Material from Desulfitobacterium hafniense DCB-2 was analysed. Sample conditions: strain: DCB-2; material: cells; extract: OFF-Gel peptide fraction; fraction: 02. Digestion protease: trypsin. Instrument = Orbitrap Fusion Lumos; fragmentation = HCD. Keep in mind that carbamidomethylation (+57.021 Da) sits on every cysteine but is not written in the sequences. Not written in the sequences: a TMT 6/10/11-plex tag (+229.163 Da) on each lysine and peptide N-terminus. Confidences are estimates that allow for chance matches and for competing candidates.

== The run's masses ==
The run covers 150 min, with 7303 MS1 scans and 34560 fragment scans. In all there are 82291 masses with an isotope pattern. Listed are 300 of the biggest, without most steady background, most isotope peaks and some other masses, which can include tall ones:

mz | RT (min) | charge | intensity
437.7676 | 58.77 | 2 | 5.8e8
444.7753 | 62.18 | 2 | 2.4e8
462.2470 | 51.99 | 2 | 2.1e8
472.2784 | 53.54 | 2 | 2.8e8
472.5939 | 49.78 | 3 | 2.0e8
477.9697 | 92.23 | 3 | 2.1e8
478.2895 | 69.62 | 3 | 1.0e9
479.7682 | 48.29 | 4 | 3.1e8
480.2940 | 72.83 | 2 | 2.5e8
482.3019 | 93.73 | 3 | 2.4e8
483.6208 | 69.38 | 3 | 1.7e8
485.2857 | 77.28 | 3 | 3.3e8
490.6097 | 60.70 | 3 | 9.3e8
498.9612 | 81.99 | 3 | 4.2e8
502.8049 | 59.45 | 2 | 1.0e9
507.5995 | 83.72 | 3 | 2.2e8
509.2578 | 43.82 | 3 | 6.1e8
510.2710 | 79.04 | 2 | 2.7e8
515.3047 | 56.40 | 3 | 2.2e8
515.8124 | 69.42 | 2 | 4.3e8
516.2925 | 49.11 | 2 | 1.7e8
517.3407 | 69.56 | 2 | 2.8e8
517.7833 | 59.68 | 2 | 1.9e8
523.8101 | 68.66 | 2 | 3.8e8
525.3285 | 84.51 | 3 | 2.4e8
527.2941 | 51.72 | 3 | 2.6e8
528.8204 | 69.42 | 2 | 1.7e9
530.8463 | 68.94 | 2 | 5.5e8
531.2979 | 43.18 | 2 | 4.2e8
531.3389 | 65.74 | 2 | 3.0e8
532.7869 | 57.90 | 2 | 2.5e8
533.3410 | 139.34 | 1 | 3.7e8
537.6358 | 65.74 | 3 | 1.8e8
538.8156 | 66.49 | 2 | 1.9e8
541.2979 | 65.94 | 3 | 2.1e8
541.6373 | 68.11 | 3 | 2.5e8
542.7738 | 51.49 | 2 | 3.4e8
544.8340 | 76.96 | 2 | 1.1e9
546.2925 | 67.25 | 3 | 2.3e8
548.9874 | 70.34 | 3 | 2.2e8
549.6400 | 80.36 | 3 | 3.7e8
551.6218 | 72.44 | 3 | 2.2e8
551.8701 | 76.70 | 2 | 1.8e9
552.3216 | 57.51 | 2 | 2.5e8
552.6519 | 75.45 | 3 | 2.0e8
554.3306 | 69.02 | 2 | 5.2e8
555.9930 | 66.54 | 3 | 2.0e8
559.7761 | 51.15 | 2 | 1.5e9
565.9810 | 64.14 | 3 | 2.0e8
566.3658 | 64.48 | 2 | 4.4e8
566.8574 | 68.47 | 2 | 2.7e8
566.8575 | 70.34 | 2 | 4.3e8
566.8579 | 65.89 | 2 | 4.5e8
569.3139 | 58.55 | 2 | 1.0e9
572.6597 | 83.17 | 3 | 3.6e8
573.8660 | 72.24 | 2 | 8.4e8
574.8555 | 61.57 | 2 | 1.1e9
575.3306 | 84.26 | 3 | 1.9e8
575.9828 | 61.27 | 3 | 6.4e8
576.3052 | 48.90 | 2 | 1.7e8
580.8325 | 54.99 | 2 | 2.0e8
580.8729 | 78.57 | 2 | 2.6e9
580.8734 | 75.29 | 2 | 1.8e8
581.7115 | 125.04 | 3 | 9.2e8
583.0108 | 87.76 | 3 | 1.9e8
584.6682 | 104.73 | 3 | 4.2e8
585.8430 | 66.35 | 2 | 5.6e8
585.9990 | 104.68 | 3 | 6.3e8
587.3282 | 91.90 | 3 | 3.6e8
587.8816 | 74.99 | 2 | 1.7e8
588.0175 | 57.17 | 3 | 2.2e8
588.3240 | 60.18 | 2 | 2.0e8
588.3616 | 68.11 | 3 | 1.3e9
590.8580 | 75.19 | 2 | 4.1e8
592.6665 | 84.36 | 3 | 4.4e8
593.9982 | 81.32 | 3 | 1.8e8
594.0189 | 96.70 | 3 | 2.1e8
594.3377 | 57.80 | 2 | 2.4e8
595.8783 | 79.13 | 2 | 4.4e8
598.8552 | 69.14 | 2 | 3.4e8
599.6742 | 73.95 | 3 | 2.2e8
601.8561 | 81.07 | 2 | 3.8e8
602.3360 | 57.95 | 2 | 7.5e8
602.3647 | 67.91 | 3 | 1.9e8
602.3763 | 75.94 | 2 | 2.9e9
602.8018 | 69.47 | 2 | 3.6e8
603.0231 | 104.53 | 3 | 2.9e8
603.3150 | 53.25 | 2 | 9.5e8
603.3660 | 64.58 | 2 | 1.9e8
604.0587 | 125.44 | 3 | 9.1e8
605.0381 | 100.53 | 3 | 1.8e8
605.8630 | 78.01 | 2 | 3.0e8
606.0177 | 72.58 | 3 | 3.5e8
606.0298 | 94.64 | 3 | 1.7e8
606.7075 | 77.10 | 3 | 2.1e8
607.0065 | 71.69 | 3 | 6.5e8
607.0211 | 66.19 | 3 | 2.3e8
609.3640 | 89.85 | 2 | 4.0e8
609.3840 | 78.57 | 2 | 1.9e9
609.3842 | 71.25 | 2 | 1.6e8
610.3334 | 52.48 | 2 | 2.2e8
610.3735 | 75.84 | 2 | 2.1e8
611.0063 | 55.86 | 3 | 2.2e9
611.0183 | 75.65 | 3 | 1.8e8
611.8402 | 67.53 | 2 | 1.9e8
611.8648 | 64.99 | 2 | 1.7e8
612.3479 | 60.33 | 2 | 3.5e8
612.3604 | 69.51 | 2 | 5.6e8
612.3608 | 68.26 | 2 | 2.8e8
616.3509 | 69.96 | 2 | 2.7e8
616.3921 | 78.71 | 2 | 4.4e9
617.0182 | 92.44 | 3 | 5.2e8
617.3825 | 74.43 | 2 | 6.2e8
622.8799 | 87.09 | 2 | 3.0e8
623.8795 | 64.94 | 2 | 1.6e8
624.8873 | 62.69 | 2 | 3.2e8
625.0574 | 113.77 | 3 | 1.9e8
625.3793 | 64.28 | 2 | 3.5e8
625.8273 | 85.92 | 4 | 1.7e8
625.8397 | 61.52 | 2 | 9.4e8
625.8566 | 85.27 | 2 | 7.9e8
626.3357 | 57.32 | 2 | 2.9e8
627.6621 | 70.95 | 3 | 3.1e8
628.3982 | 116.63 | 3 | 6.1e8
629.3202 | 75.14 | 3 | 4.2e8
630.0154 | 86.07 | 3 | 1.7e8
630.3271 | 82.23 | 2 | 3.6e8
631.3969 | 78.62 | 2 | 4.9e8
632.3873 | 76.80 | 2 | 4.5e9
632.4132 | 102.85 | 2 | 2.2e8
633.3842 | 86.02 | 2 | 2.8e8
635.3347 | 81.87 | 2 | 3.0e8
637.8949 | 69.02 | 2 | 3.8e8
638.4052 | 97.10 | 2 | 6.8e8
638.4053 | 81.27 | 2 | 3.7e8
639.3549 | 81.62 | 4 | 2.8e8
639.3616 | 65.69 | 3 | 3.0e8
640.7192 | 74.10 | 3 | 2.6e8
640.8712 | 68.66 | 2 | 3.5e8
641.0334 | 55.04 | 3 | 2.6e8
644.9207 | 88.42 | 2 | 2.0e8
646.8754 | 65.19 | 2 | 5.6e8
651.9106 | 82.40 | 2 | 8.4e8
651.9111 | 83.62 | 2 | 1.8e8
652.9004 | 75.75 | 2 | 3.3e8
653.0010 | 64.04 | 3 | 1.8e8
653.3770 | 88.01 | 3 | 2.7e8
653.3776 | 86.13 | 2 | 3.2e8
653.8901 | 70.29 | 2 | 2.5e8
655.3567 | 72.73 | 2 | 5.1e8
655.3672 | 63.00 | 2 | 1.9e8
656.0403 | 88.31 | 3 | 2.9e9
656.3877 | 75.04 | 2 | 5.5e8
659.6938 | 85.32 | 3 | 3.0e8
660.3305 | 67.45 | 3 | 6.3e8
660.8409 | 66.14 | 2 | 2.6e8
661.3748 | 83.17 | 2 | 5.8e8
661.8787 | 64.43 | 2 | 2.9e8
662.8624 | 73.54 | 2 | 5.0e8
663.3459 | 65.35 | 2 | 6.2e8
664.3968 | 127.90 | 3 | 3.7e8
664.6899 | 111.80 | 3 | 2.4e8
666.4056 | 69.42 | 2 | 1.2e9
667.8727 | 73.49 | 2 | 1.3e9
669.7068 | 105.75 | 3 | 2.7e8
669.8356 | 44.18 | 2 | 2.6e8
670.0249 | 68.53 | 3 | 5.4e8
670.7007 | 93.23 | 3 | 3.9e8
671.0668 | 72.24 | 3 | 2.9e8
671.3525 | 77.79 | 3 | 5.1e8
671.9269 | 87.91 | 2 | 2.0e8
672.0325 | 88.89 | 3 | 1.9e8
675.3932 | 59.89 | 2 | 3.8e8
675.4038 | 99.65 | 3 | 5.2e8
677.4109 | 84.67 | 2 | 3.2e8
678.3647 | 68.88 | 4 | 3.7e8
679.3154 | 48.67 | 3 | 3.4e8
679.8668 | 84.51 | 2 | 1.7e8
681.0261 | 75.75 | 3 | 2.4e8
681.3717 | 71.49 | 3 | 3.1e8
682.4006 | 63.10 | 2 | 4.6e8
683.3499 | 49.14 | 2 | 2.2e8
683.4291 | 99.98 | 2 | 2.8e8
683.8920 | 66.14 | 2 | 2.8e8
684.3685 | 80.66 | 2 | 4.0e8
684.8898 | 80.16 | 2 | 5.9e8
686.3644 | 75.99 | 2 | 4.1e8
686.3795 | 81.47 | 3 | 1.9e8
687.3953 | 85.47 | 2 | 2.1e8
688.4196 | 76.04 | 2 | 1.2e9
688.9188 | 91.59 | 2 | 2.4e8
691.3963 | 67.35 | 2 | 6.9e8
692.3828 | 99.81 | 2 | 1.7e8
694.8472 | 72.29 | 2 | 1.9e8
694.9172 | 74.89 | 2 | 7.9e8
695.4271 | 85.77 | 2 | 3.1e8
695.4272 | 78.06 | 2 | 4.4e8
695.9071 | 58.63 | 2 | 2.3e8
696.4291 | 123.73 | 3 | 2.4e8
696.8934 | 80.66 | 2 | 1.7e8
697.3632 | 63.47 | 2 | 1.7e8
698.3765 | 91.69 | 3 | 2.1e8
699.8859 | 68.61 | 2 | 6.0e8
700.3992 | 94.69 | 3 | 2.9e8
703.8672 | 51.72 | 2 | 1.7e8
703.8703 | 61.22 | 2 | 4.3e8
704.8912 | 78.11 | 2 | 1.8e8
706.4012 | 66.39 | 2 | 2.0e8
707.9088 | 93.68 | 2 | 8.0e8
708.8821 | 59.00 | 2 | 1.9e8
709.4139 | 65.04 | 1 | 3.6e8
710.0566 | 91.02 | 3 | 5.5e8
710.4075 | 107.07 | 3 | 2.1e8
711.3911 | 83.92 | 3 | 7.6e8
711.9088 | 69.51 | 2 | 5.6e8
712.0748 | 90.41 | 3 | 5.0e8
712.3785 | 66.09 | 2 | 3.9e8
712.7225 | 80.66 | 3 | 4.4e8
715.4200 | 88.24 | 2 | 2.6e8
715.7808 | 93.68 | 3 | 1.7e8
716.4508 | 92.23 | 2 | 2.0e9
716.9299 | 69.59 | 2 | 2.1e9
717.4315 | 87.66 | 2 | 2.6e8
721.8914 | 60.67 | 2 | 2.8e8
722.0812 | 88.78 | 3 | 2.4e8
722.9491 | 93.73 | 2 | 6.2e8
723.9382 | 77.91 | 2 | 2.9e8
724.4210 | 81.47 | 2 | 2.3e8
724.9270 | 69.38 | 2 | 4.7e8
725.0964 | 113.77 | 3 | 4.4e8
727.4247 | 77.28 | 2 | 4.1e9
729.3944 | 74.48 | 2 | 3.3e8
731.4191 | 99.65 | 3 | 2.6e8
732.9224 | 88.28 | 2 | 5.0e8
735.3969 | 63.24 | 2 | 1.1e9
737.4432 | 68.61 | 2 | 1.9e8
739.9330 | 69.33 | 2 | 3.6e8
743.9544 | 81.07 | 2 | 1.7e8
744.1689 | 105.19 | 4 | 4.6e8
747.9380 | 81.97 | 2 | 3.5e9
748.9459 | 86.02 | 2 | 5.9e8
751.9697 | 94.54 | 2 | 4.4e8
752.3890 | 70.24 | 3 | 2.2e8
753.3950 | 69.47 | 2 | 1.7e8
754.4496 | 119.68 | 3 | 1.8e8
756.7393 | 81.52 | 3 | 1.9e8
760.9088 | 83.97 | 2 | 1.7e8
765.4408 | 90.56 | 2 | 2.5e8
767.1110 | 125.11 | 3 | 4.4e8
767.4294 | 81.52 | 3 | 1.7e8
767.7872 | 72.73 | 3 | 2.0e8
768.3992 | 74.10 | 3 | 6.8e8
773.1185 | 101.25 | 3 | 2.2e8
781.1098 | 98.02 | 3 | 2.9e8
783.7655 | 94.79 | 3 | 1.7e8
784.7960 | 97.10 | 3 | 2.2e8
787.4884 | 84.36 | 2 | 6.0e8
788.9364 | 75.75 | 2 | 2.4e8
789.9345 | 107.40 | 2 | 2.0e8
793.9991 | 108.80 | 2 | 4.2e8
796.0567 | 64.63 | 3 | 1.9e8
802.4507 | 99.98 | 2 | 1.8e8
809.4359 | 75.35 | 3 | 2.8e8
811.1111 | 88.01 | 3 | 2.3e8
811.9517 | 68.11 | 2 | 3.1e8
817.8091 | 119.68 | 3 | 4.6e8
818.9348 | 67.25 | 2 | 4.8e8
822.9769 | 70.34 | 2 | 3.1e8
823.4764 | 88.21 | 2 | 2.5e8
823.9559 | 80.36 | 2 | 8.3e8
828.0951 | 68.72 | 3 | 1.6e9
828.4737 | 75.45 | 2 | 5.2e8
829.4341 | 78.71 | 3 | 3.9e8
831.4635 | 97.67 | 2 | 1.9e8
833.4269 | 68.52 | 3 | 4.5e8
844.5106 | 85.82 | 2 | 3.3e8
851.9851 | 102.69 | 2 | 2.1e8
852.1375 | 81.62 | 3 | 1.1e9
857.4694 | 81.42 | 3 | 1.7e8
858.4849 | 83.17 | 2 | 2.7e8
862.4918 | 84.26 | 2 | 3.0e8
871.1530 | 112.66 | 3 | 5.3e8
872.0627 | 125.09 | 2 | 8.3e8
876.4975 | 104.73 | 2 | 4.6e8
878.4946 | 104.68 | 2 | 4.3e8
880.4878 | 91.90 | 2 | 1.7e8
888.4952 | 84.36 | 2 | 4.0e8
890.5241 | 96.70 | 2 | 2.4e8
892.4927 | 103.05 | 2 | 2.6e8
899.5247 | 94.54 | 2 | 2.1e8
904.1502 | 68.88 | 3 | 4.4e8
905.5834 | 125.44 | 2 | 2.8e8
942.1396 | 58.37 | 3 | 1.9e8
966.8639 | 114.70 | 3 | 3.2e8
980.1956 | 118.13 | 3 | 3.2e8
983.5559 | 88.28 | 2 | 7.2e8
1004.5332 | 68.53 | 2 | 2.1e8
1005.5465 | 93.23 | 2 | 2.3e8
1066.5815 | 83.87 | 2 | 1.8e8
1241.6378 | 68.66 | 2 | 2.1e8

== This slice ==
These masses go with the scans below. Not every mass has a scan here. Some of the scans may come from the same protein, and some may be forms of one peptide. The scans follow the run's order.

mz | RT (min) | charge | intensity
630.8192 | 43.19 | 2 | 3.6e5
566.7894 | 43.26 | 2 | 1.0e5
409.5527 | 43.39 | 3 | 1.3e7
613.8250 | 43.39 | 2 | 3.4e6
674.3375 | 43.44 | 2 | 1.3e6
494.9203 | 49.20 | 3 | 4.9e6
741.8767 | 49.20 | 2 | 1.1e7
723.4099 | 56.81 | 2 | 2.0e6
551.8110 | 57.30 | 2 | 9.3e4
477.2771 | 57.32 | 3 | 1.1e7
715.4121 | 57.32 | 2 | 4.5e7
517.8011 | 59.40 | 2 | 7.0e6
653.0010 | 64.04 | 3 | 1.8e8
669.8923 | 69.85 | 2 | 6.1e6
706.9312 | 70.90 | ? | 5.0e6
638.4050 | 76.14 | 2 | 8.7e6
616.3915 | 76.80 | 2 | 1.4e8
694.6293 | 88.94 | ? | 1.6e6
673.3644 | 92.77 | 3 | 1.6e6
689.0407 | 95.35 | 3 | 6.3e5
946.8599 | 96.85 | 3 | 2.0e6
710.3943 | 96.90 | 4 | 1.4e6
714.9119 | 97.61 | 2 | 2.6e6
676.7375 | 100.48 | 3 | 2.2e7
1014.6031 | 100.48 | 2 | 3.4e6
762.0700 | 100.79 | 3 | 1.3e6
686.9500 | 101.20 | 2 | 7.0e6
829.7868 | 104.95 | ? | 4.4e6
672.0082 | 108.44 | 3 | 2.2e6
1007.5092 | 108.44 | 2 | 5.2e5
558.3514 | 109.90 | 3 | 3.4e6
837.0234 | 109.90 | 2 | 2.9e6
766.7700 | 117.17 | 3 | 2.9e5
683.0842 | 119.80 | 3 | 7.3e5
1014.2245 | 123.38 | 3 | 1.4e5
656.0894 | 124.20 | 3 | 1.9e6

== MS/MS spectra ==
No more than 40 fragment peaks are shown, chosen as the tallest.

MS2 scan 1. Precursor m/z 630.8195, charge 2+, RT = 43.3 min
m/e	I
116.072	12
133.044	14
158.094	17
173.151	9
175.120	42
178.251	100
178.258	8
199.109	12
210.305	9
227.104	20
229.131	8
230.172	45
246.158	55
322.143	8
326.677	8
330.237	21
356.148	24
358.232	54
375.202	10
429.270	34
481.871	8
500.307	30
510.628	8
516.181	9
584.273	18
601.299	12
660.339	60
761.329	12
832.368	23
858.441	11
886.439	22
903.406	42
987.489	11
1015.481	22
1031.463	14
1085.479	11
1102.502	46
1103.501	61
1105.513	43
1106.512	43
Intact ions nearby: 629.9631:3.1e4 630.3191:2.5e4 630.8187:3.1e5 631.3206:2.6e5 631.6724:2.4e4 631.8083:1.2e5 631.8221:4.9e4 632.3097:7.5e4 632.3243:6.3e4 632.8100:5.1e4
Sequence: QAACPEEAR (confidence 99%)
What each peak is: 175.120 is y1, 246.158 is y2, 375.202 is y3, 601.299 is y5, 761.329 is y6, 832.368 is y7, 903.406 is y8, 358.232 is b1, 429.270 is b2, 500.307 is b3, 660.339 is b4, 886.439 is b6, 1015.481 is b7, 158.094 is y1-17, 229.131 is y2-17, 584.273 is y5-17, 330.237 is a1, 858.441 is a6, 987.489 is a7, 199.109 is internal-PE-28, 227.104 is internal-PE, 356.148 is internal-PEE, 516.181 is internal-CPEE, 133.044 is C(cam) immonium, 230.172 is intact tag

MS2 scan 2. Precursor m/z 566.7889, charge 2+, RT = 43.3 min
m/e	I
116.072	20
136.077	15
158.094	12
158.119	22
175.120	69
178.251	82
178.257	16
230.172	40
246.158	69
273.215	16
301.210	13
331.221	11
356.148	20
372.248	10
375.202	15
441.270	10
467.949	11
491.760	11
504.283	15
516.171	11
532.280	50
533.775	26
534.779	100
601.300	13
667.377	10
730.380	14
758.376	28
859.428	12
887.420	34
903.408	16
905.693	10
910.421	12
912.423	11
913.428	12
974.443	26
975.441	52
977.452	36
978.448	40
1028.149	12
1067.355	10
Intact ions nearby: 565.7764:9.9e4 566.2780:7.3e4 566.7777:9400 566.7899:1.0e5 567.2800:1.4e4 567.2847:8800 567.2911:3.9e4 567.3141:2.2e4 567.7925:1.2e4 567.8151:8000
Compared with scan 1, the neutral mass is about 128.06 Da lighter. Shared peaks include that scan's y1, y2, y3 and y5. Moved by the same mass: that scan's b2 to 301.210 (b1 here), b3 to 372.248 (b2 here), b4 to 532.280 (b3 here), b6 to 758.376 (b5 here), b7 to 887.420 (b6 here).
Sequence: AACPEEAR (confidence 99%)
What each peak is: 175.120 is y1, 246.158 is y2, 375.202 is y3, 601.300 is y5, 301.210 is b1, 372.248 is b2, 532.280 is b3, 758.376 is b5, 887.420 is b6, 158.094 is y1-17, 273.215 is a1, 504.283 is a3, 730.380 is a5, 859.428 is a6, 356.148 is internal-PEE, 230.172 is intact tag

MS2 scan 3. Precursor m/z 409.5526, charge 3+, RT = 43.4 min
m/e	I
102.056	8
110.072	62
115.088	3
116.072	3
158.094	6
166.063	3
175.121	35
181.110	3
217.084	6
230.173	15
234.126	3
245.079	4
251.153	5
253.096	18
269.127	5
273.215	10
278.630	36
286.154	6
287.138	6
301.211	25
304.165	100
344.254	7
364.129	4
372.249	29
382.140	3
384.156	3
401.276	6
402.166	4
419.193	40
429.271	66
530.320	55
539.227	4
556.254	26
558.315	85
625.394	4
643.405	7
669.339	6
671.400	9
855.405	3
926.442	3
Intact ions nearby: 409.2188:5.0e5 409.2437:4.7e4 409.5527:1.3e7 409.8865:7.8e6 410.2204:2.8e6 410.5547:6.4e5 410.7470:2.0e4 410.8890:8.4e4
Sequence: AAGELHDER (confidence 99%)
What each peak is: 175.121 is y1, 304.165 is y2, 419.193 is y3, 556.254 is y4, 278.630 is y4^2, 669.339 is y5, 855.405 is y7, 926.442 is y8, 301.211 is b1, 372.249 is b2, 429.271 is b3, 558.315 is b4, 671.400 is b5, 158.094 is y1-17, 286.154 is y2-18, 287.138 is y2-17, 402.166 is y3-17, 539.227 is y4-17, 273.215 is a1, 344.254 is a2, 401.276 is a3, 530.320 is a4, 643.405 is a5, 217.084 is internal-DE-28, 245.079 is internal-DE, 251.153 is internal-LH, 253.096 is internal-HD, 364.129 is internal-HDE-18, 382.140 is internal-HDE, 102.056 is E immonium, 110.072 is H immonium, 230.173 is intact tag

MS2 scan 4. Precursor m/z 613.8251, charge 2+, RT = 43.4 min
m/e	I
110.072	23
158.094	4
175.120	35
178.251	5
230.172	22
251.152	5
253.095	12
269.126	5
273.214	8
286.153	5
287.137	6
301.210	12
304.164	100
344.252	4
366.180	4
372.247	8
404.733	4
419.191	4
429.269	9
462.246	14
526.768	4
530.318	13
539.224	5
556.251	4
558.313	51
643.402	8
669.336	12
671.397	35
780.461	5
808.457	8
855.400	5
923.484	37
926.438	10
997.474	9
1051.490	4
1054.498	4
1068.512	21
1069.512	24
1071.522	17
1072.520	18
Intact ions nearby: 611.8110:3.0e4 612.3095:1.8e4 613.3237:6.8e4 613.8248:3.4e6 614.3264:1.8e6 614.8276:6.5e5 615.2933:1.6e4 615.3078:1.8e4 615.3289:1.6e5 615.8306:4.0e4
The same neutral mass as scan 3, at another charge and at about the same time. Recurring here: scan 3's b5, y1, y2, y3, y4, y5, y7 and y8.
Sequence: AAGELHDER (confidence 99%)
What each peak is: 175.120 is y1, 304.164 is y2, 419.191 is y3, 556.251 is y4, 669.336 is y5, 855.400 is y7, 926.438 is y8, 301.210 is b1, 372.247 is b2, 429.269 is b3, 558.313 is b4, 671.397 is b5, 808.457 is b6, 404.733 is b6^2, 923.484 is b7, 462.246 is b7^2, 526.768 is b8^2, 158.094 is y1-17, 286.153 is y2-18, 287.137 is y2-17, 539.224 is y4-17, 273.214 is a1, 344.252 is a2, 530.318 is a4, 643.402 is a5, 780.461 is a6, 251.152 is internal-LH, 253.095 is internal-HD, 366.180 is internal-LHD, 110.072 is H immonium, 230.172 is intact tag

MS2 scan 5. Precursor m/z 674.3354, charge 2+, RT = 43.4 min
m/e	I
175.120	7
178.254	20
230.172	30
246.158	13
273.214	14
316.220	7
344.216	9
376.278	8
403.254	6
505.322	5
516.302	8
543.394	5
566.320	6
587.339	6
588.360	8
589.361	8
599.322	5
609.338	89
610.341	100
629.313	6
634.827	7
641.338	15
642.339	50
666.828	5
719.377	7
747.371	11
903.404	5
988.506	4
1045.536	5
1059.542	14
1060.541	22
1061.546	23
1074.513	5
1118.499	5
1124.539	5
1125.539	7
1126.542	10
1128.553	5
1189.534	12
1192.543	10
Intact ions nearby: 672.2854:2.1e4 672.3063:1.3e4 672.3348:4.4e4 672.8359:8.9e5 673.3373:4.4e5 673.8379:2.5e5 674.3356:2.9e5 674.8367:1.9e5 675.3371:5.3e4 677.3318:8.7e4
Relative to scan 1, this peptide measures about 87.03 Da heavier. Shared peaks include that scan's y1, y2 and y8. Shifted by that mass: that scan's b2 to 516.302 (b3 here), b3 to 587.339 (b4 here), b4 to 747.371 (b5 here).
Sequence: SQAACPEEAR (confidence 90%)
What each peak is: 175.120 is y1, 246.158 is y2, 903.404 is y8, 516.302 is b3, 587.339 is b4, 747.371 is b5, 719.377 is a5, 230.172 is intact tag

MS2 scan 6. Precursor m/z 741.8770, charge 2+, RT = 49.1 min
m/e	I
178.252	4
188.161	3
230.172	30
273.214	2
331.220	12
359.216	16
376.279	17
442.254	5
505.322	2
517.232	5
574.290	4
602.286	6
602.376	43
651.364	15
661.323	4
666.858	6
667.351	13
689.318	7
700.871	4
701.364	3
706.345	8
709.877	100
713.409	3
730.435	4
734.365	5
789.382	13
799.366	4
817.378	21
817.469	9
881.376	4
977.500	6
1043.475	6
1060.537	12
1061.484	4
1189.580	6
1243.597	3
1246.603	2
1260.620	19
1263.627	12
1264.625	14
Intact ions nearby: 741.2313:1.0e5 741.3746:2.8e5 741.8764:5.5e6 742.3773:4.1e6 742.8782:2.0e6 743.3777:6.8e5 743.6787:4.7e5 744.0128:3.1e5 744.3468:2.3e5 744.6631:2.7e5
Sequence: EM[Oxidation]CSQPEK (confidence 99%)
What each peak is: 376.279 is y1, 505.322 is y2, 602.376 is y3, 730.435 is y4, 817.469 is y5, 977.500 is y6, 359.216 is b1, 881.376 is b5, 713.409 is y4-17, 1060.537 is y7-64, 442.254 is b2-64, 602.286 is b3-64, 689.318 is b4-64, 817.378 is b5-64, 1043.475 is b7-64, 331.220 is a1, 709.877 is precursor-64^2, 230.172 is intact tag

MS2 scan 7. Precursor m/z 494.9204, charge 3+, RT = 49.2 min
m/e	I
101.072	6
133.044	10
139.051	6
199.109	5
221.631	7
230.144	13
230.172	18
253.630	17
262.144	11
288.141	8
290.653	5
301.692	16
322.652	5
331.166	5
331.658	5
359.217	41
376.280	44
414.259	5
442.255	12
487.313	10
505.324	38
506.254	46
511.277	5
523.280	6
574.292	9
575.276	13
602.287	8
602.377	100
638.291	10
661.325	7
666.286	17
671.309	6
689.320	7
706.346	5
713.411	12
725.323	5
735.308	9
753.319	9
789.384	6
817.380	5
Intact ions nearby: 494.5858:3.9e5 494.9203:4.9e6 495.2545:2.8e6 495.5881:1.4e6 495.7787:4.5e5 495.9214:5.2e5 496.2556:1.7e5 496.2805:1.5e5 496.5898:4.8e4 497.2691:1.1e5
The same neutral mass as scan 6, in a different charge state and at about the same time. Recurring here: scan 6's b1, y1, y2 and y3.
Sequence: EM[Oxidation]CSQPEK (confidence 99%)
What each peak is: 376.280 is y1, 505.324 is y2, 602.377 is y3, 301.692 is y3^2, 359.217 is b1, 506.254 is b2, 666.286 is b3, 753.319 is b4, 487.313 is y2-18, 713.411 is y4-17, 442.255 is b2-64, 602.287 is b3-64, 689.320 is b4-64, 735.308 is b4-18, 817.380 is b5-64, 638.291 is a3, 725.323 is a4, 101.072 is Q immonium, 133.044 is C(cam) immonium, 230.172 is intact tag

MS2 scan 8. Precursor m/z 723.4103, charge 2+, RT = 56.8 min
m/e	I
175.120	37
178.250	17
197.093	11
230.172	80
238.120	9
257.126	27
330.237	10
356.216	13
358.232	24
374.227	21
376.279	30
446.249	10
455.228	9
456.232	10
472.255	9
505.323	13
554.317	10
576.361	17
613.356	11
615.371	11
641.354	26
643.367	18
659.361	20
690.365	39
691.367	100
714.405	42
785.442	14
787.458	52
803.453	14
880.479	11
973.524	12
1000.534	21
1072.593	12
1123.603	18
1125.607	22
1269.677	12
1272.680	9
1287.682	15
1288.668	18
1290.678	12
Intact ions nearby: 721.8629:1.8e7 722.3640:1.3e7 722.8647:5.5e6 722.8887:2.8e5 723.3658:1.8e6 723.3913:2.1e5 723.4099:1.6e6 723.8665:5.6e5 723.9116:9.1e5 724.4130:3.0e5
Sequence: not identified

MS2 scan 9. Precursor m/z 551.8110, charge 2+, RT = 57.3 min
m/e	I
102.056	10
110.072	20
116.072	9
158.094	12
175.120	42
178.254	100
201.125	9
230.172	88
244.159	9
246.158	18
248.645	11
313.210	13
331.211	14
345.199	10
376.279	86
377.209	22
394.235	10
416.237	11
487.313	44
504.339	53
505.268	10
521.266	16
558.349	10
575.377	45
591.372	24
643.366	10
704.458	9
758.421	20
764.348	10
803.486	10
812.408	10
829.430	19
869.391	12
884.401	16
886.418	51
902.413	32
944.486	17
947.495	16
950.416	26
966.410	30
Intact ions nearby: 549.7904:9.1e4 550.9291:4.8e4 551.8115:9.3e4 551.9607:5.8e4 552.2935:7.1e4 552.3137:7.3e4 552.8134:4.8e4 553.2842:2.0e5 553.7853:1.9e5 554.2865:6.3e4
Sequence: DALNEGVR (confidence 90%)
What each peak is: 175.120 is y1, 331.211 is y3, 758.421 is y7, 345.199 is b1, 416.237 is b2, 643.366 is b4, 829.430 is b6, 158.094 is y1-17, 812.408 is b6-17, 102.056 is E immonium, 230.172 is intact tag

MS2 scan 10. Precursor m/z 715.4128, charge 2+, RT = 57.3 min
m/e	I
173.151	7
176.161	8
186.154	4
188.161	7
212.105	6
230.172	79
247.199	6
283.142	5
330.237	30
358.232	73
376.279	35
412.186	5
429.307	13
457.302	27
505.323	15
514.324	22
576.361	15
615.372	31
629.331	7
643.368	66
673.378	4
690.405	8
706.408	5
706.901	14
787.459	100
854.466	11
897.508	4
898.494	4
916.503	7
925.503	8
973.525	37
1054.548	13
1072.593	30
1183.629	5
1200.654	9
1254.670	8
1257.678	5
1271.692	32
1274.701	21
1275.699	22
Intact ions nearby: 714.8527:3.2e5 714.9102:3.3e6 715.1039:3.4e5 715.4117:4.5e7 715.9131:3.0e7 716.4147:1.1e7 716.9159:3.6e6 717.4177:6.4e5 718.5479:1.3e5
Sequence: QVGEPNAEK (confidence 99%)
What each peak is: 376.279 is y1, 505.323 is y2, 576.361 is y3, 690.405 is y4, 787.459 is y5, 916.503 is y6, 973.525 is y7, 1072.593 is y8, 358.232 is b1, 457.302 is b2, 514.324 is b3, 643.368 is b4, 854.466 is b6, 925.503 is b7, 1054.548 is b8, 673.378 is y4-17, 898.494 is y6-18, 330.237 is a1, 429.307 is a2, 615.372 is a4, 897.508 is a7, 706.408 is precursor-18^2, 706.901 is precursor-17^2, 212.105 is internal-PN, 283.142 is internal-PNA, 412.186 is internal-EPNA, 230.172 is intact tag

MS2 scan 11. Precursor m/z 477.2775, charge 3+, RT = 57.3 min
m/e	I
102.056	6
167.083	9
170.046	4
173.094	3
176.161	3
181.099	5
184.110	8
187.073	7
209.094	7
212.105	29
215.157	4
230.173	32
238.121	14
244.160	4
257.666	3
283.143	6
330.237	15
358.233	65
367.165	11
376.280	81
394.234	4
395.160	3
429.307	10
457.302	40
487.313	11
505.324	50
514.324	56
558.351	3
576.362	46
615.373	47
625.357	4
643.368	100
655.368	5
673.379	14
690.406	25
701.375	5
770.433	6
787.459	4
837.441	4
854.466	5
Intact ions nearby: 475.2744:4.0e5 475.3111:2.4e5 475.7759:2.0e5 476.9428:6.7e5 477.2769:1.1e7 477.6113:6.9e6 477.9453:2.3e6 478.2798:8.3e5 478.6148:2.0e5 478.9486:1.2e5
Same neutral mass as scan 10, in a different charge state and at about the same time. Shared peaks include scan 10's b3, b4, b6, y1, y2, y3, y4 and y5.
Sequence: QVGEPNAEK (confidence 99%)
What each peak is: 376.280 is y1, 505.324 is y2, 576.362 is y3, 690.406 is y4, 787.459 is y5, 394.234 is y5^2, 358.233 is b1, 457.302 is b2, 514.324 is b3, 643.368 is b4, 854.466 is b6, 487.313 is y2-18, 244.160 is y2-18^2, 558.351 is y3-18, 673.379 is y4-17, 770.433 is y5-17, 625.357 is b4-18, 837.441 is b6-17, 330.237 is a1, 429.307 is a2, 615.373 is a4, 184.110 is internal-PN-28, 187.073 is internal-GE, 212.105 is internal-PN, 283.143 is internal-PNA, 102.056 is E immonium, 230.173 is intact tag

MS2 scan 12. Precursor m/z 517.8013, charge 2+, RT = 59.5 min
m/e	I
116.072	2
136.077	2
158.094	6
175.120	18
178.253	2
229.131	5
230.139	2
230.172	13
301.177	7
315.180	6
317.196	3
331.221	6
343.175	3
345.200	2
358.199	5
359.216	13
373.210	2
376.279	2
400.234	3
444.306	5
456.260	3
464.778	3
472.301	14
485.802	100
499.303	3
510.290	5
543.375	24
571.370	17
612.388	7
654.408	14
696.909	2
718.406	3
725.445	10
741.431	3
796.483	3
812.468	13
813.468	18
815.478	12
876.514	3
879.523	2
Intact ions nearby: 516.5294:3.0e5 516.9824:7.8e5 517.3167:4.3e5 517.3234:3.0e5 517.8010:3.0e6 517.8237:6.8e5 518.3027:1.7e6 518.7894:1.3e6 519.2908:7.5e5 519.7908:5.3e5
Sequence: ELVM[Oxidation]AAR (confidence 99%)
What each peak is: 175.120 is y1, 317.196 is y3, 359.216 is b1, 472.301 is b2, 571.370 is b3, 718.406 is b4, 158.094 is y1-17, 229.131 is y2-17, 400.234 is y4-64, 499.303 is y5-64, 612.388 is y6-64, 654.408 is b4-64, 725.445 is b5-64, 796.483 is b6-64, 331.221 is a1, 444.306 is a2, 543.375 is a3, 485.802 is precursor-64^2, 230.172 is intact tag

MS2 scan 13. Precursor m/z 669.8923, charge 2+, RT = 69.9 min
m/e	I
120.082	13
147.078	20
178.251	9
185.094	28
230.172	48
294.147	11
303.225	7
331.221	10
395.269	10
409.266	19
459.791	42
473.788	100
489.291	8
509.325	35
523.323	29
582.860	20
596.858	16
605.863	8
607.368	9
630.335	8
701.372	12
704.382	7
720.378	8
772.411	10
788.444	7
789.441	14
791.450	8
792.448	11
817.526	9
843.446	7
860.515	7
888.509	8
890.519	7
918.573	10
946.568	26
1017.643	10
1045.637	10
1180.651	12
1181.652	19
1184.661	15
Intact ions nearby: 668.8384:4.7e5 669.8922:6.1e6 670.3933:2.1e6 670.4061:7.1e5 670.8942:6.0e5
Sequence: TKEEVFQ (confidence 95%)
What each peak is: 147.078 is y1, 294.147 is y2, 331.221 is b1, 817.526 is b3, 946.568 is b4, 473.788 is b4^2, 1045.637 is b5, 523.323 is b5^2, 596.858 is b6^2, 303.225 is a1, 918.573 is a4, 1017.643 is a5, 120.082 is F immonium, 230.172 is intact tag

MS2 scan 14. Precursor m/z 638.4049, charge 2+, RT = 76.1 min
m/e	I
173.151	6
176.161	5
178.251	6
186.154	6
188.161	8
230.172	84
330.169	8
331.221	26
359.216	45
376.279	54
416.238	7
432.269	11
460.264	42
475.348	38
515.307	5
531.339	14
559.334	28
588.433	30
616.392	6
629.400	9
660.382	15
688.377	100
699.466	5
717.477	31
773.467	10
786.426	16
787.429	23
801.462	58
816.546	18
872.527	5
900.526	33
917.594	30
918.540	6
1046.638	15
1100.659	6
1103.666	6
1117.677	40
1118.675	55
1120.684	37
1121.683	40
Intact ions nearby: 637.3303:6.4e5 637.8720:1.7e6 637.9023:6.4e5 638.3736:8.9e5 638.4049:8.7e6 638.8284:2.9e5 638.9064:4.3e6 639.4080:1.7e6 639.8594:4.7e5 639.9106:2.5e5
Sequence: ETVEIVK (confidence 99%)
What each peak is: 376.279 is y1, 475.348 is y2, 588.433 is y3, 717.477 is y4, 816.546 is y5, 917.594 is y6, 359.216 is b1, 460.264 is b2, 559.334 is b3, 688.377 is b4, 801.462 is b5, 900.526 is b6, 699.466 is y4-18, 331.221 is a1, 432.269 is a2, 531.339 is a3, 660.382 is a4, 773.467 is a5, 629.400 is precursor-18^2, 330.169 is internal-TVE, 230.172 is intact tag

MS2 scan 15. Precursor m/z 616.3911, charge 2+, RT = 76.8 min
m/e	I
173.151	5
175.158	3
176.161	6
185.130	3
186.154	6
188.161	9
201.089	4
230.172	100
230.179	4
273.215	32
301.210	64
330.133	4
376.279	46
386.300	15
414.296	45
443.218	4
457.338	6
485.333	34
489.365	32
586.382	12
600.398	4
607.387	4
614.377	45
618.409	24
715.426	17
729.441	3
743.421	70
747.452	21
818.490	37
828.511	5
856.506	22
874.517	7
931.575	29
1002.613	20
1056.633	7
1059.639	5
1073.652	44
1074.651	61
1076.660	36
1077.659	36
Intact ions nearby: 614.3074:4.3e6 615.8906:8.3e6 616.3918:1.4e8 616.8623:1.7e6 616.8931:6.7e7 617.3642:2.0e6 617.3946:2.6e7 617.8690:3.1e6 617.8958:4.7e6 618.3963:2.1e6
Sequence: ALAEEIK (confidence 99%)
What each peak is: 376.279 is y1, 489.365 is y2, 618.409 is y3, 747.452 is y4, 818.490 is y5, 931.575 is y6, 301.210 is b1, 414.296 is b2, 485.333 is b3, 614.377 is b4, 743.421 is b5, 856.506 is b6, 600.398 is y3-18, 729.441 is y4-18, 273.215 is a1, 386.300 is a2, 457.338 is a3, 586.382 is a4, 715.426 is a5, 828.511 is a6, 607.387 is precursor-18^2, 185.130 is internal-LA, 201.089 is internal-AE, 330.133 is internal-AEE, 443.218 is internal-LAEE, 230.172 is intact tag

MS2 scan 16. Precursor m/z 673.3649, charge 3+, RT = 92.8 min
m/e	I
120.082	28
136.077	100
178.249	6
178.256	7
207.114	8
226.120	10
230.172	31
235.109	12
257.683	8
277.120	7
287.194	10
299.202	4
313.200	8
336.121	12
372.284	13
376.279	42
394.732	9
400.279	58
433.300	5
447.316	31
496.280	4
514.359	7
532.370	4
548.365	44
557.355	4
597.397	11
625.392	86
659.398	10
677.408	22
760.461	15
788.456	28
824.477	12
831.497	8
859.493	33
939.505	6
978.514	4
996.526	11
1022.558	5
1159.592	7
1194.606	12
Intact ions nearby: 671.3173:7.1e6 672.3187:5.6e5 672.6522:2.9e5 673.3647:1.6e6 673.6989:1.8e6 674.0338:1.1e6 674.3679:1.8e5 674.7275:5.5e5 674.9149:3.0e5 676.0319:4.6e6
Sequence: GLPQYAYGDFETAK (confidence 99%)
What each peak is: 376.279 is y1, 447.316 is y2, 548.365 is y3, 677.408 is y4, 824.477 is y5, 939.505 is y6, 996.526 is y7, 1159.592 is y8, 287.194 is b1, 400.279 is b2, 625.392 is b4, 788.456 is b5, 859.493 is b6, 1022.558 is b7, 1194.606 is b9, 659.398 is y4-18, 978.514 is y7-18, 372.284 is a2, 597.397 is a4, 760.461 is a5, 831.497 is a6, 207.114 is internal-YA-28, 226.120 is internal-PQ, 235.109 is internal-YA, 277.120 is internal-FE, 336.121 is internal-YGD, 120.082 is F immonium, 136.077 is Y immonium, 230.172 is intact tag

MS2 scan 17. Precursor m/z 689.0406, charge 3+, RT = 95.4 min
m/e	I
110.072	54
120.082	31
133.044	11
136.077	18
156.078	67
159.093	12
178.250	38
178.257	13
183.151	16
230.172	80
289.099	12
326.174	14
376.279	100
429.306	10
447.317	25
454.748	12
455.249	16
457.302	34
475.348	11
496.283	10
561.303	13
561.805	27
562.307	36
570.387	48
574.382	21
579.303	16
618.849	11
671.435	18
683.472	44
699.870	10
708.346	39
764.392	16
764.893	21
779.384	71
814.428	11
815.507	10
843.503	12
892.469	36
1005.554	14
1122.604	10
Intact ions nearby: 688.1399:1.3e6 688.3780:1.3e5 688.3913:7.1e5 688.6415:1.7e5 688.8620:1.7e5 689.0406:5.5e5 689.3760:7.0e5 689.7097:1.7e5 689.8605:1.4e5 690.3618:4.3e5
Sequence: DAYEAILAQGHEVVAIH (confidence 99%)
What each peak is: 156.078 is y1, 579.303 is b3, 708.346 is b4, 779.384 is b5, 892.469 is b6, 1005.554 is b7, 699.870 is b11^2, 764.392 is b12^2, 110.072 is H immonium, 136.077 is Y immonium, 230.172 is intact tag, 764.893 is b12^2 iso1

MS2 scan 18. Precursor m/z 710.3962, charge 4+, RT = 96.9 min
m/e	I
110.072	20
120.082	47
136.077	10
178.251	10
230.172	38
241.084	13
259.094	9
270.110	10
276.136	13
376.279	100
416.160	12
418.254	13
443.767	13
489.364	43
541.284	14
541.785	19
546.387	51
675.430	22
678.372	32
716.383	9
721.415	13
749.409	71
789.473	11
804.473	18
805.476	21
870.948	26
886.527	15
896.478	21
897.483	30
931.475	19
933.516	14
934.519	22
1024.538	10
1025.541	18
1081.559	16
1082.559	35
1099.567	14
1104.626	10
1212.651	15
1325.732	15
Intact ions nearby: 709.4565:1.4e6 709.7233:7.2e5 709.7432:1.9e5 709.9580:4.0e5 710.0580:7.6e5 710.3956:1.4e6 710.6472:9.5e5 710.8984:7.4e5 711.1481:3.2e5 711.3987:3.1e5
Sequence: VNTGDNTPAIIHYDIVPGDQLK (confidence 90%)
What each peak is: 376.279 is y1, 489.364 is y2, 789.473 is y5, 886.527 is y6, 443.767 is y6^2, 716.383 is b5, 931.475 is b7, 1099.567 is b9, 1212.651 is b10, 1325.732 is b11, 870.948 is b14^2, 1081.559 is b9-18, 270.110 is internal-PGD, 416.160 is internal-HYD, 110.072 is H immonium, 136.077 is Y immonium, 230.172 is intact tag
Probable co-eluting peptide: TSPYAFQGLEEEGLK, charge 3, m/z 709.72; its peaks: 418.254 is b2, 546.387 is y3, 675.430 is y4, 678.372 is b4, 749.409 is b5, 804.473 is y5, 896.478 is b6, 933.516 is y6, 1024.538 is b7

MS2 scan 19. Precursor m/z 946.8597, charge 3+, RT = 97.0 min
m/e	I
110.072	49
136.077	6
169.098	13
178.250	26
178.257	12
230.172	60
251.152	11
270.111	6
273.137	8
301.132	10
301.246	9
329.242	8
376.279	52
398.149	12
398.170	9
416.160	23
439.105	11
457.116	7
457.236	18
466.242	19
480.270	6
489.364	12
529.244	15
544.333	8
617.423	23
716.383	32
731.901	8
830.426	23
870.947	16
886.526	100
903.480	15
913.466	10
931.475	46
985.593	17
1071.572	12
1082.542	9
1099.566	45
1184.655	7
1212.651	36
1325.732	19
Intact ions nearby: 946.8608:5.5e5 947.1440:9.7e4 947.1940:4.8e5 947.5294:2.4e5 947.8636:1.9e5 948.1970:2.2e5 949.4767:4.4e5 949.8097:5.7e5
Same neutral mass as scan 18, in a different charge state and at about the same time. Shared peaks include that scan's b7, b9, b10, b11, b14^2, y1, y2 and y6.
Sequence: VNTGDNTPAIIHYDIVPGDQLK (confidence 99%)
What each peak is: 376.279 is y1, 489.364 is y2, 617.423 is y3, 886.526 is y6, 985.593 is y7, 329.242 is b1, 544.333 is b3, 716.383 is b5, 830.426 is b6, 931.475 is b7, 1099.566 is b9, 1212.651 is b10, 1325.732 is b11, 731.901 is b12^2, 870.947 is b14^2, 913.466 is b7-18, 1082.542 is b9-17, 301.246 is a1, 903.480 is a7, 1071.572 is a9, 1184.655 is a10, 169.098 is internal-PA, 251.152 is internal-IH, 270.111 is internal-PGD, 273.137 is internal-HY-28, 301.132 is internal-HY, 398.170 is internal-PGDQ, 416.160 is internal-HYD, 529.244 is internal-IHYD, 110.072 is H immonium, 136.077 is Y immonium, 230.172 is intact tag

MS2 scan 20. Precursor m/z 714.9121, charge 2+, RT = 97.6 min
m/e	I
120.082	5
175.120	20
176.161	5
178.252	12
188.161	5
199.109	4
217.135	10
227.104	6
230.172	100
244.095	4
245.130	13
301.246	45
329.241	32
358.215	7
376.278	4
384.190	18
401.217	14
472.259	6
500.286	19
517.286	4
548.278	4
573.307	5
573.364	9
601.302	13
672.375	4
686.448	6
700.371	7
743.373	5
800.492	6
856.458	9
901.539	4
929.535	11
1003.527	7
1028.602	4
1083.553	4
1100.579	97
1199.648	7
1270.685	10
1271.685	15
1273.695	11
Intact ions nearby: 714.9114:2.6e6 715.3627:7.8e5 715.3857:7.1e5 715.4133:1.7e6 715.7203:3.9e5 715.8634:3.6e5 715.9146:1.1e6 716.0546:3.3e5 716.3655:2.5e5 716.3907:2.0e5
Sequence: VPFLNQ[Deamidated]VPER (confidence 99%)
What each peak is: 175.120 is y1, 401.217 is y3, 500.286 is y4, 743.373 is y6, 856.458 is y7, 1003.527 is y8, 1100.579 is y9, 329.241 is b1, 573.364 is b3, 686.448 is b4, 800.492 is b5, 929.535 is b6, 1028.602 is b7, 384.190 is y3-17, 1083.553 is y9-17, 301.246 is a1, 901.539 is a6, 199.109 is internal-PE-28, 217.135 is internal-PF-28, 227.104 is internal-PE, 244.095 is internal-NQ[Deamidated], 245.130 is internal-PF, 358.215 is internal-PFL, 472.259 is internal-PFLN, 601.302 is internal-PFLNQ[Deamidated], 700.371 is internal-PFLNQ[Deamidated]V, 120.082 is F immonium, 230.172 is intact tag

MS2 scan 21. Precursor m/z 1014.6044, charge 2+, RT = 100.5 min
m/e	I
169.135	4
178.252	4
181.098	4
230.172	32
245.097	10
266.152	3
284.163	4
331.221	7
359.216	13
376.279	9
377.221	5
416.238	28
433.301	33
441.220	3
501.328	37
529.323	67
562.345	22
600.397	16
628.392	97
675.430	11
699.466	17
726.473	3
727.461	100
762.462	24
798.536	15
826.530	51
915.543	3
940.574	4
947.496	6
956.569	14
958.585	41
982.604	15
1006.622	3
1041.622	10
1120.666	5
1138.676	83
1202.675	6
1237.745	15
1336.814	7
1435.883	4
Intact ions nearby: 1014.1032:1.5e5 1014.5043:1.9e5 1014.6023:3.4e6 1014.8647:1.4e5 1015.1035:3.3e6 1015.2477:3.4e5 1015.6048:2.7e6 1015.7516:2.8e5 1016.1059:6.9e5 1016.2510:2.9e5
Sequence: EGIVVVPM[Oxidation]PVSIEGK (confidence 99%)
What each peak is: 376.279 is y1, 433.301 is y2, 562.345 is y3, 675.430 is y4, 762.462 is y5, 958.585 is y7, 1202.675 is y9, 359.216 is b1, 416.238 is b2, 529.323 is b3, 628.392 is b4, 727.461 is b5, 826.530 is b6, 940.574 is y7-18, 1041.622 is y8-64, 1138.676 is y9-64, 1237.745 is y10-64, 1336.814 is y11-64, 1435.883 is y12-64, 1006.622 is b8-64, 331.221 is a1, 501.328 is a3, 600.397 is a4, 699.466 is a5, 798.536 is a6, 982.604 is precursor-64^2, 245.097 is internal-PM[Oxidation], 266.152 is internal-PVS-18, 284.163 is internal-PVS, 441.220 is internal-VPM[Oxidation]P, 230.172 is intact tag

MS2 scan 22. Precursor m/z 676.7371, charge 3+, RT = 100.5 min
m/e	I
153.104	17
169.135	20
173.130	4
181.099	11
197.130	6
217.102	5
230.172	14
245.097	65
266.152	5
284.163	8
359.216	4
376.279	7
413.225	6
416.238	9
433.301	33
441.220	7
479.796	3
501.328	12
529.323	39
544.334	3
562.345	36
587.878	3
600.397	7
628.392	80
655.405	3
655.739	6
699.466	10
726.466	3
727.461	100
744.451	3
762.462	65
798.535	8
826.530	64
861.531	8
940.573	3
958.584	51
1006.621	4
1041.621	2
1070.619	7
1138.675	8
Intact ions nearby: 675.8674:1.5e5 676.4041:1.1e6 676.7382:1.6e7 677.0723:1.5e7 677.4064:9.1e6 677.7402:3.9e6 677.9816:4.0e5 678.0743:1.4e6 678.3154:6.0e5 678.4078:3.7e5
Same neutral mass as scan 21, at another charge and at about the same time. The peaks in common include that scan's b4, b5, b6, y1, y2, y3, y5 and y7.
Sequence: EGIVVVPM[Oxidation]PVSIEGK (confidence 99%)
What each peak is: 376.279 is y1, 433.301 is y2, 562.345 is y3, 762.462 is y5, 861.531 is y6, 958.584 is y7, 479.796 is y7^2, 359.216 is b1, 416.238 is b2, 529.323 is b3, 628.392 is b4, 727.461 is b5, 826.530 is b6, 1070.619 is b8, 544.334 is y3-18, 744.451 is y5-18, 940.573 is y7-18, 1041.621 is y8-64, 1138.675 is y9-64, 1006.621 is b8-64, 501.328 is a3, 600.397 is a4, 699.466 is a5, 798.535 is a6, 655.405 is precursor-64^3, 169.135 is internal-VP-28, 197.130 is internal-VP, 217.102 is internal-PM[Oxidation]-28, 245.097 is internal-PM[Oxidation], 266.152 is internal-PVS-18, 284.163 is internal-PVS, 441.220 is internal-VPM[Oxidation]P, 230.172 is intact tag, 655.739 is precursor-64^3 iso1

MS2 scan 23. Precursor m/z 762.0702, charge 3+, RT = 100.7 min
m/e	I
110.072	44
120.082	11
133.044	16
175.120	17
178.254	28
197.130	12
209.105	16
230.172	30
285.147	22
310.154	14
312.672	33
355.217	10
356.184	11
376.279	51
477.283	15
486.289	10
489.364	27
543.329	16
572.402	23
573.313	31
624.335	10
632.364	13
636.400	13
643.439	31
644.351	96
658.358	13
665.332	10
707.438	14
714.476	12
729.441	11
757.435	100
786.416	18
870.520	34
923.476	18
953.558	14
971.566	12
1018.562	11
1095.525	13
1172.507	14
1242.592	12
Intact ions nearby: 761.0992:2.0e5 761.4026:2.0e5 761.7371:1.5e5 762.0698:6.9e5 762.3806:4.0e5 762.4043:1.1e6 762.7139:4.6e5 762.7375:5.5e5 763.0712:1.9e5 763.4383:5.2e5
Sequence: DVEAIITACGSCAAM[Oxidation]LK (confidence 99%)
What each peak is: 376.279 is y1, 489.364 is y2, 636.400 is y3, 707.438 is y4, 1242.592 is y9, 573.313 is b3, 644.351 is b4, 757.435 is b5, 870.520 is b6, 971.566 is b7, 572.402 is y3-64, 643.439 is y4-64, 714.476 is y5-64, 1018.562 is y8-64, 953.558 is b7-18, 729.441 is a5, 133.044 is C(cam) immonium, 230.172 is intact tag

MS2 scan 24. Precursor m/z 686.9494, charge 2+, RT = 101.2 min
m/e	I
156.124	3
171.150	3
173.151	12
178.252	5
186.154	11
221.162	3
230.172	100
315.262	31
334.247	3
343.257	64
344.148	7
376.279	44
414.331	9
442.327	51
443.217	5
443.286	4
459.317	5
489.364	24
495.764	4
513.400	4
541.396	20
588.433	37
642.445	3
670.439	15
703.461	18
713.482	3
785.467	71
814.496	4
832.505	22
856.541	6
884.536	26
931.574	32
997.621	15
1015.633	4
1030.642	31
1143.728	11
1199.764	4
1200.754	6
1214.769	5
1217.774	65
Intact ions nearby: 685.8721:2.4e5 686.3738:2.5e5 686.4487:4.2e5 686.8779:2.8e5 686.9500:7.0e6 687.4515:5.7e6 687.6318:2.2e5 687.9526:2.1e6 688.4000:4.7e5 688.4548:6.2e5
Sequence: LVVEDVLK (confidence 99%)
What each peak is: 376.279 is y1, 489.364 is y2, 588.433 is y3, 703.461 is y4, 832.505 is y5, 931.574 is y6, 1030.642 is y7, 343.257 is b1, 442.327 is b2, 541.396 is b3, 670.439 is b4, 785.467 is b5, 884.536 is b6, 997.621 is b7, 814.496 is y5-18, 315.262 is a1, 414.331 is a2, 513.400 is a3, 642.445 is a4, 856.541 is a6, 344.148 is internal-VED, 443.217 is internal-VVED, 230.172 is intact tag

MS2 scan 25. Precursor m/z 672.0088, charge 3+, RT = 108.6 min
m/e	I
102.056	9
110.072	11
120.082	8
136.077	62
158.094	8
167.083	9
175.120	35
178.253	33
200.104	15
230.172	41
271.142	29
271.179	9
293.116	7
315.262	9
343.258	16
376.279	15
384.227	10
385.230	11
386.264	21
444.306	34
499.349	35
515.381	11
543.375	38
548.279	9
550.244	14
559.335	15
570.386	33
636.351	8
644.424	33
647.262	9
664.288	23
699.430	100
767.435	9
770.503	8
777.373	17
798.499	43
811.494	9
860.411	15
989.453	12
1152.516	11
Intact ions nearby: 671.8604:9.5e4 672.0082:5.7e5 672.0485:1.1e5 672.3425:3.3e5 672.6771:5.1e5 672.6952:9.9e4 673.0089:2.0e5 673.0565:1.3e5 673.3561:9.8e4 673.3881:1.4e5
Sequence: GVLAEVYEM[Oxidation]LNTCNR (confidence 99%)
What each peak is: 175.120 is y1, 550.244 is y4, 664.288 is y5, 777.373 is y6, 386.264 is b2, 499.349 is b3, 570.386 is b4, 699.430 is b5, 798.499 is b6, 158.094 is y1-17, 647.262 is y5-17, 860.411 is y7-64, 989.453 is y8-64, 1152.516 is y9-64, 770.503 is a6, 293.116 is internal-YE, 102.056 is E immonium, 136.077 is Y immonium, 230.172 is intact tag

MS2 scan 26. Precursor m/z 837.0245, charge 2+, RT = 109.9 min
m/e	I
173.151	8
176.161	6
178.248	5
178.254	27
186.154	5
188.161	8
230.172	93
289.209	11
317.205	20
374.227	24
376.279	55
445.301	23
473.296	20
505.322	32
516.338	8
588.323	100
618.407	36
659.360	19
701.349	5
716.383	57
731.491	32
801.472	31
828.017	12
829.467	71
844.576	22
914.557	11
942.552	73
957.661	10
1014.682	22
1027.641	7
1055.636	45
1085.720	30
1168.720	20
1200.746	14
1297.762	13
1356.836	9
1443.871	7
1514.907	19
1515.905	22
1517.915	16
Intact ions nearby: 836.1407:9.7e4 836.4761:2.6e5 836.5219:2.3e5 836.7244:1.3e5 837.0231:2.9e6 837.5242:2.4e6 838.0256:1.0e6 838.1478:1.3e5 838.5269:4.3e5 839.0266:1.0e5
Sequence: SGVDAGLLLLEK (confidence 99%)
What each peak is: 376.279 is y1, 505.322 is y2, 618.407 is y3, 731.491 is y4, 844.576 is y5, 957.661 is y6, 1014.682 is y7, 1085.720 is y8, 1200.746 is y9, 1356.836 is y11, 317.205 is b1, 374.227 is b2, 473.296 is b3, 588.323 is b4, 659.360 is b5, 716.383 is b6, 829.467 is b7, 942.552 is b8, 1055.636 is b9, 1168.720 is b10, 1297.762 is b11, 289.209 is a1, 445.301 is a3, 801.472 is a7, 914.557 is a8, 1027.641 is a9, 828.017 is precursor-18^2, 230.172 is intact tag

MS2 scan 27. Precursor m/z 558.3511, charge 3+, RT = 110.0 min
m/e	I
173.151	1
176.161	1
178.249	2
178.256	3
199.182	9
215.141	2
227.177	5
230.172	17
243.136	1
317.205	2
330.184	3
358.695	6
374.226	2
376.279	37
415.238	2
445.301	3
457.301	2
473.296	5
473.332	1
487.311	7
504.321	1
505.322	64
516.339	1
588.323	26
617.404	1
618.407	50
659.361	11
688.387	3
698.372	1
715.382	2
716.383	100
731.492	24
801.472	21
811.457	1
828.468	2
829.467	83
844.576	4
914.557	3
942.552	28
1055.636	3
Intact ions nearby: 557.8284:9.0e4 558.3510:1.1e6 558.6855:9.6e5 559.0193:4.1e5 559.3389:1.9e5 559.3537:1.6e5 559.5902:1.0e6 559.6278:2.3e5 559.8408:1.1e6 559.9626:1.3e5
The same neutral mass as scan 26, at another charge and at about the same time. Shared peaks include scan 26's b7, b8, b9, y1, y2, y3, y4 and y5.
Sequence: SGVDAGLLLLEK (confidence 99%)
What each peak is: 376.279 is y1, 505.322 is y2, 618.407 is y3, 731.492 is y4, 844.576 is y5, 317.205 is b1, 374.226 is b2, 473.296 is b3, 588.323 is b4, 659.361 is b5, 716.383 is b6, 829.467 is b7, 942.552 is b8, 1055.636 is b9, 487.311 is y2-18, 698.372 is b6-18, 811.457 is b7-18, 445.301 is a3, 688.387 is a6, 801.472 is a7, 914.557 is a8, 199.182 is internal-LL-28, 215.141 is internal-LE-28, 227.177 is internal-LL, 243.136 is internal-LE, 230.172 is intact tag

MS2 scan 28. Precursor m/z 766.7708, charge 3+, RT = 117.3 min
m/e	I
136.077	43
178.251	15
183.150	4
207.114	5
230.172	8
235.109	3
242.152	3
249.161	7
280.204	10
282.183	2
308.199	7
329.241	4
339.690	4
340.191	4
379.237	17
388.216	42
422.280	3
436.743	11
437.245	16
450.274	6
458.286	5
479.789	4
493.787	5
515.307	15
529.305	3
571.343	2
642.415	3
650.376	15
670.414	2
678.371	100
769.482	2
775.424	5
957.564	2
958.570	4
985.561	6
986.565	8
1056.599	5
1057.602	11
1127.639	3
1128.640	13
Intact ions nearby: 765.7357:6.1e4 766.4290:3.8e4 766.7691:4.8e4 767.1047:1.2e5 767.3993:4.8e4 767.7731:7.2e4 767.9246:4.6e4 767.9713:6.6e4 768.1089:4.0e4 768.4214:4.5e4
Sequence: no reliable match

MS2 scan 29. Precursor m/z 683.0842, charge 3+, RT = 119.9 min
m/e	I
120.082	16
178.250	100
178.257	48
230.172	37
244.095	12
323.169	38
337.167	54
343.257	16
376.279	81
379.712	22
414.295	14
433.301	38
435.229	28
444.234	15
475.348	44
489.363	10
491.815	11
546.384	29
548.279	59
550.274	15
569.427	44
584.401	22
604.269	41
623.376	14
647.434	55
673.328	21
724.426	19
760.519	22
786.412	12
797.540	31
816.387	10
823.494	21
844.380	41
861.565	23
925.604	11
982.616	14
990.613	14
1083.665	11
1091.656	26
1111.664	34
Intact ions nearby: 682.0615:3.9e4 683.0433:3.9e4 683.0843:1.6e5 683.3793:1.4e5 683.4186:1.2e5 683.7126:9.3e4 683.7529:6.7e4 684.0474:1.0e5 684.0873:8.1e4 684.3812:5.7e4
Sequence: ILLLDQGEIVTW[Trp->Kynurenin]GK (confidence 90%)
What each peak is: 376.279 is y1, 433.301 is y2, 623.376 is y3, 724.426 is y4, 823.494 is y5, 343.257 is b1, 569.427 is b3, 797.540 is b5, 925.604 is b6, 982.616 is b7, 1111.664 is b8, 1083.665 is a8, 230.172 is intact tag

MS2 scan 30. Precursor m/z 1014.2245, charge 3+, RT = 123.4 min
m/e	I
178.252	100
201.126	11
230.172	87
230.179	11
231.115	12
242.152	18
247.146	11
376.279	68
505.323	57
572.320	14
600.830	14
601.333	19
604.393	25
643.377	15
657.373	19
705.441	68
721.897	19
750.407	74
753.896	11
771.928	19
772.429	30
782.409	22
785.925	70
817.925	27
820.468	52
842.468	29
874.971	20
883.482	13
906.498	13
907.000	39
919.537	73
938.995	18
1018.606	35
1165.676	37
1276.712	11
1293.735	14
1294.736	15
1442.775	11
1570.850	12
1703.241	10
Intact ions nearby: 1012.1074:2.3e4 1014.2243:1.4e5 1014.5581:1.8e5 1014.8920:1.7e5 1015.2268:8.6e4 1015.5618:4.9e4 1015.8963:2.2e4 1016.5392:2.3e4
Sequence: M[Oxidation]CKPSEGLEGAIQFVVDTVEK (confidence 99%)
What each peak is: 376.279 is y1, 505.323 is y2, 604.393 is y3, 705.441 is y4, 820.468 is y5, 919.537 is y6, 1018.606 is y7, 1165.676 is y8, 1293.735 is y9, 753.896 is b9^2, 782.409 is b10^2, 817.925 is b11^2, 1276.712 is y9-17, 1442.775 is b9-64, 1570.850 is b11-64, 201.126 is internal-TV, 242.152 is internal-IQ, 247.146 is internal-FV, 230.172 is intact tag, 1294.736 is y9 iso1

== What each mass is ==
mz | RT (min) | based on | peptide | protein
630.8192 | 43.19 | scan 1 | QAACPEEAR | DegV family protein (B8FWG0)
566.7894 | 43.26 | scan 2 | AACPEEAR | DegV family protein (B8FWG0)
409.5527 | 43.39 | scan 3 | AAGELHDER | Peptidase U62 modulator of DNA gyrase (B8FT81)
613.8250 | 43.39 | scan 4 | AAGELHDER | Peptidase U62 modulator of DNA gyrase (B8FT81)
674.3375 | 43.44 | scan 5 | SQAACPEEAR | DegV family protein (B8FWG0)
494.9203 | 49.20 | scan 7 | EM[Oxidation]CSQPEK | DegV family protein (B8FWG0)
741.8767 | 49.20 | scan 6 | EM[Oxidation]CSQPEK | DegV family protein (B8FWG0)
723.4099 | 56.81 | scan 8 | unassigned | -
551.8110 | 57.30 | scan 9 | DALNEGVR | Hydro-lyase, Fe-S type, tartrate/fumarate subfamily, alpha subunit (B8FVK0)
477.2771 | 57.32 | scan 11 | QVGEPNAEK | Hydro-lyase, Fe-S type, tartrate/fumarate subfamily, alpha subunit (B8FVK0)
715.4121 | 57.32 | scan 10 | QVGEPNAEK | Hydro-lyase, Fe-S type, tartrate/fumarate subfamily, alpha subunit (B8FVK0)
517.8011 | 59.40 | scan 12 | ELVM[Oxidation]AAR | Glycolate oxidase iron-sulfur subunit (B8FVI7)
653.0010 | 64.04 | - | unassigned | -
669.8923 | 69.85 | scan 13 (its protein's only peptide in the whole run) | TKEEVFQ | TRAP dicarboxylate transporter, DctP subunit (B8FXN3) (rests on one peptide)
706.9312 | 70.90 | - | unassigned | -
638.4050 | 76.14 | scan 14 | ETVEIVK | Peptidase U62 modulator of DNA gyrase (B8FT81)
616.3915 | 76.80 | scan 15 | ALAEEIK | DegV family protein (B8FWG0)
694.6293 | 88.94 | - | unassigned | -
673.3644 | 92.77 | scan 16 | GLPQYAYGDFETAK | Glycolate oxidase iron-sulfur subunit (B8FVI7)
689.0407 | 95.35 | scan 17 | DAYEAILAQGHEVVAIH | DegV family protein (B8FWG0)
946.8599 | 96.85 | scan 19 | VNTGDNTPAIIHYDIVPGDQLK | Hydro-lyase, Fe-S type, tartrate/fumarate subfamily, alpha subunit (B8FVK0)
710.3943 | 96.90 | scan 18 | VNTGDNTPAIIHYDIVPGDQLK | Hydro-lyase, Fe-S type, tartrate/fumarate subfamily, alpha subunit (B8FVK0)
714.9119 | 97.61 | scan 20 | VPFLNQ[Deamidated]VPER | Glycolate oxidase iron-sulfur subunit (B8FVI7)
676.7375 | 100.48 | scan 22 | EGIVVVPM[Oxidation]PVSIEGK | DegV family protein (B8FWG0)
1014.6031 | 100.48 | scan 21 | EGIVVVPM[Oxidation]PVSIEGK | DegV family protein (B8FWG0)
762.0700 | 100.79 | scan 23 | DVEAIITACGSCAAM[Oxidation]LK | Glycolate oxidase iron-sulfur subunit (B8FVI7)
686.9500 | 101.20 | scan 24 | LVVEDVLK | Recombinase (B8FZY9)
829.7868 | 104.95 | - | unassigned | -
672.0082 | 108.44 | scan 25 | GVLAEVYEM[Oxidation]LNTCNR | Glycolate oxidase iron-sulfur subunit (B8FVI7)
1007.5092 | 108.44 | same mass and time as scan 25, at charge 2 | GVLAEVYEM[Oxidation]LNTCNR | Glycolate oxidase iron-sulfur subunit (B8FVI7)
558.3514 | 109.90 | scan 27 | SGVDAGLLLLEK | Peptidase U62 modulator of DNA gyrase (B8FT81)
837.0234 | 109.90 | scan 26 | SGVDAGLLLLEK | Peptidase U62 modulator of DNA gyrase (B8FT81)
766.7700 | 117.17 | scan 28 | unassigned | -
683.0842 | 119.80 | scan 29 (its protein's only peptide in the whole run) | ILLLDQGEIVTW[Trp->Kynurenin]GK | ABC transporter related (B8G1L8) (rests on one peptide)
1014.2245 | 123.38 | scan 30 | M[Oxidation]CKPSEGLEGAIQFVVDTVEK | Hydro-lyase, Fe-S type, tartrate/fumarate subfamily, alpha subunit (B8FVK0)
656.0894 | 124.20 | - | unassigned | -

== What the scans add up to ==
- Scans 1, 2, 5, 6, 7, 15, 17, 21 and 22: 7 peptides of DegV family protein (Dhaf_2746, B8FWG0). These scans cover residues 21-35, 71-87, 104-111 and 233-249 of its 281 residues.
- Scans 3, 4, 14, 26 and 27: 3 peptides of Peptidase U62 modulator of DNA gyrase (Dhaf_4088, B8FT81). These scans cover residues 201-212, 314-320 and 390-398 of its 498 residues.
- Scans 9, 10, 11, 18, 19 and 30: 4 peptides of Hydro-lyase, Fe-S type, tartrate/fumarate subfamily, alpha subunit (Dhaf_4397, B8FVK0). These scans cover residues 92-99, 119-140, 158-178 and 211-219 of its 289 residues.
- Scans 12, 16, 20, 23 and 25: 5 peptides of Glycolate oxidase iron-sulfur subunit (Dhaf_4384, B8FVI7). These scans cover residues 2-16, 83-89, 153-162, 212-225 and 239-255 of its 414 residues.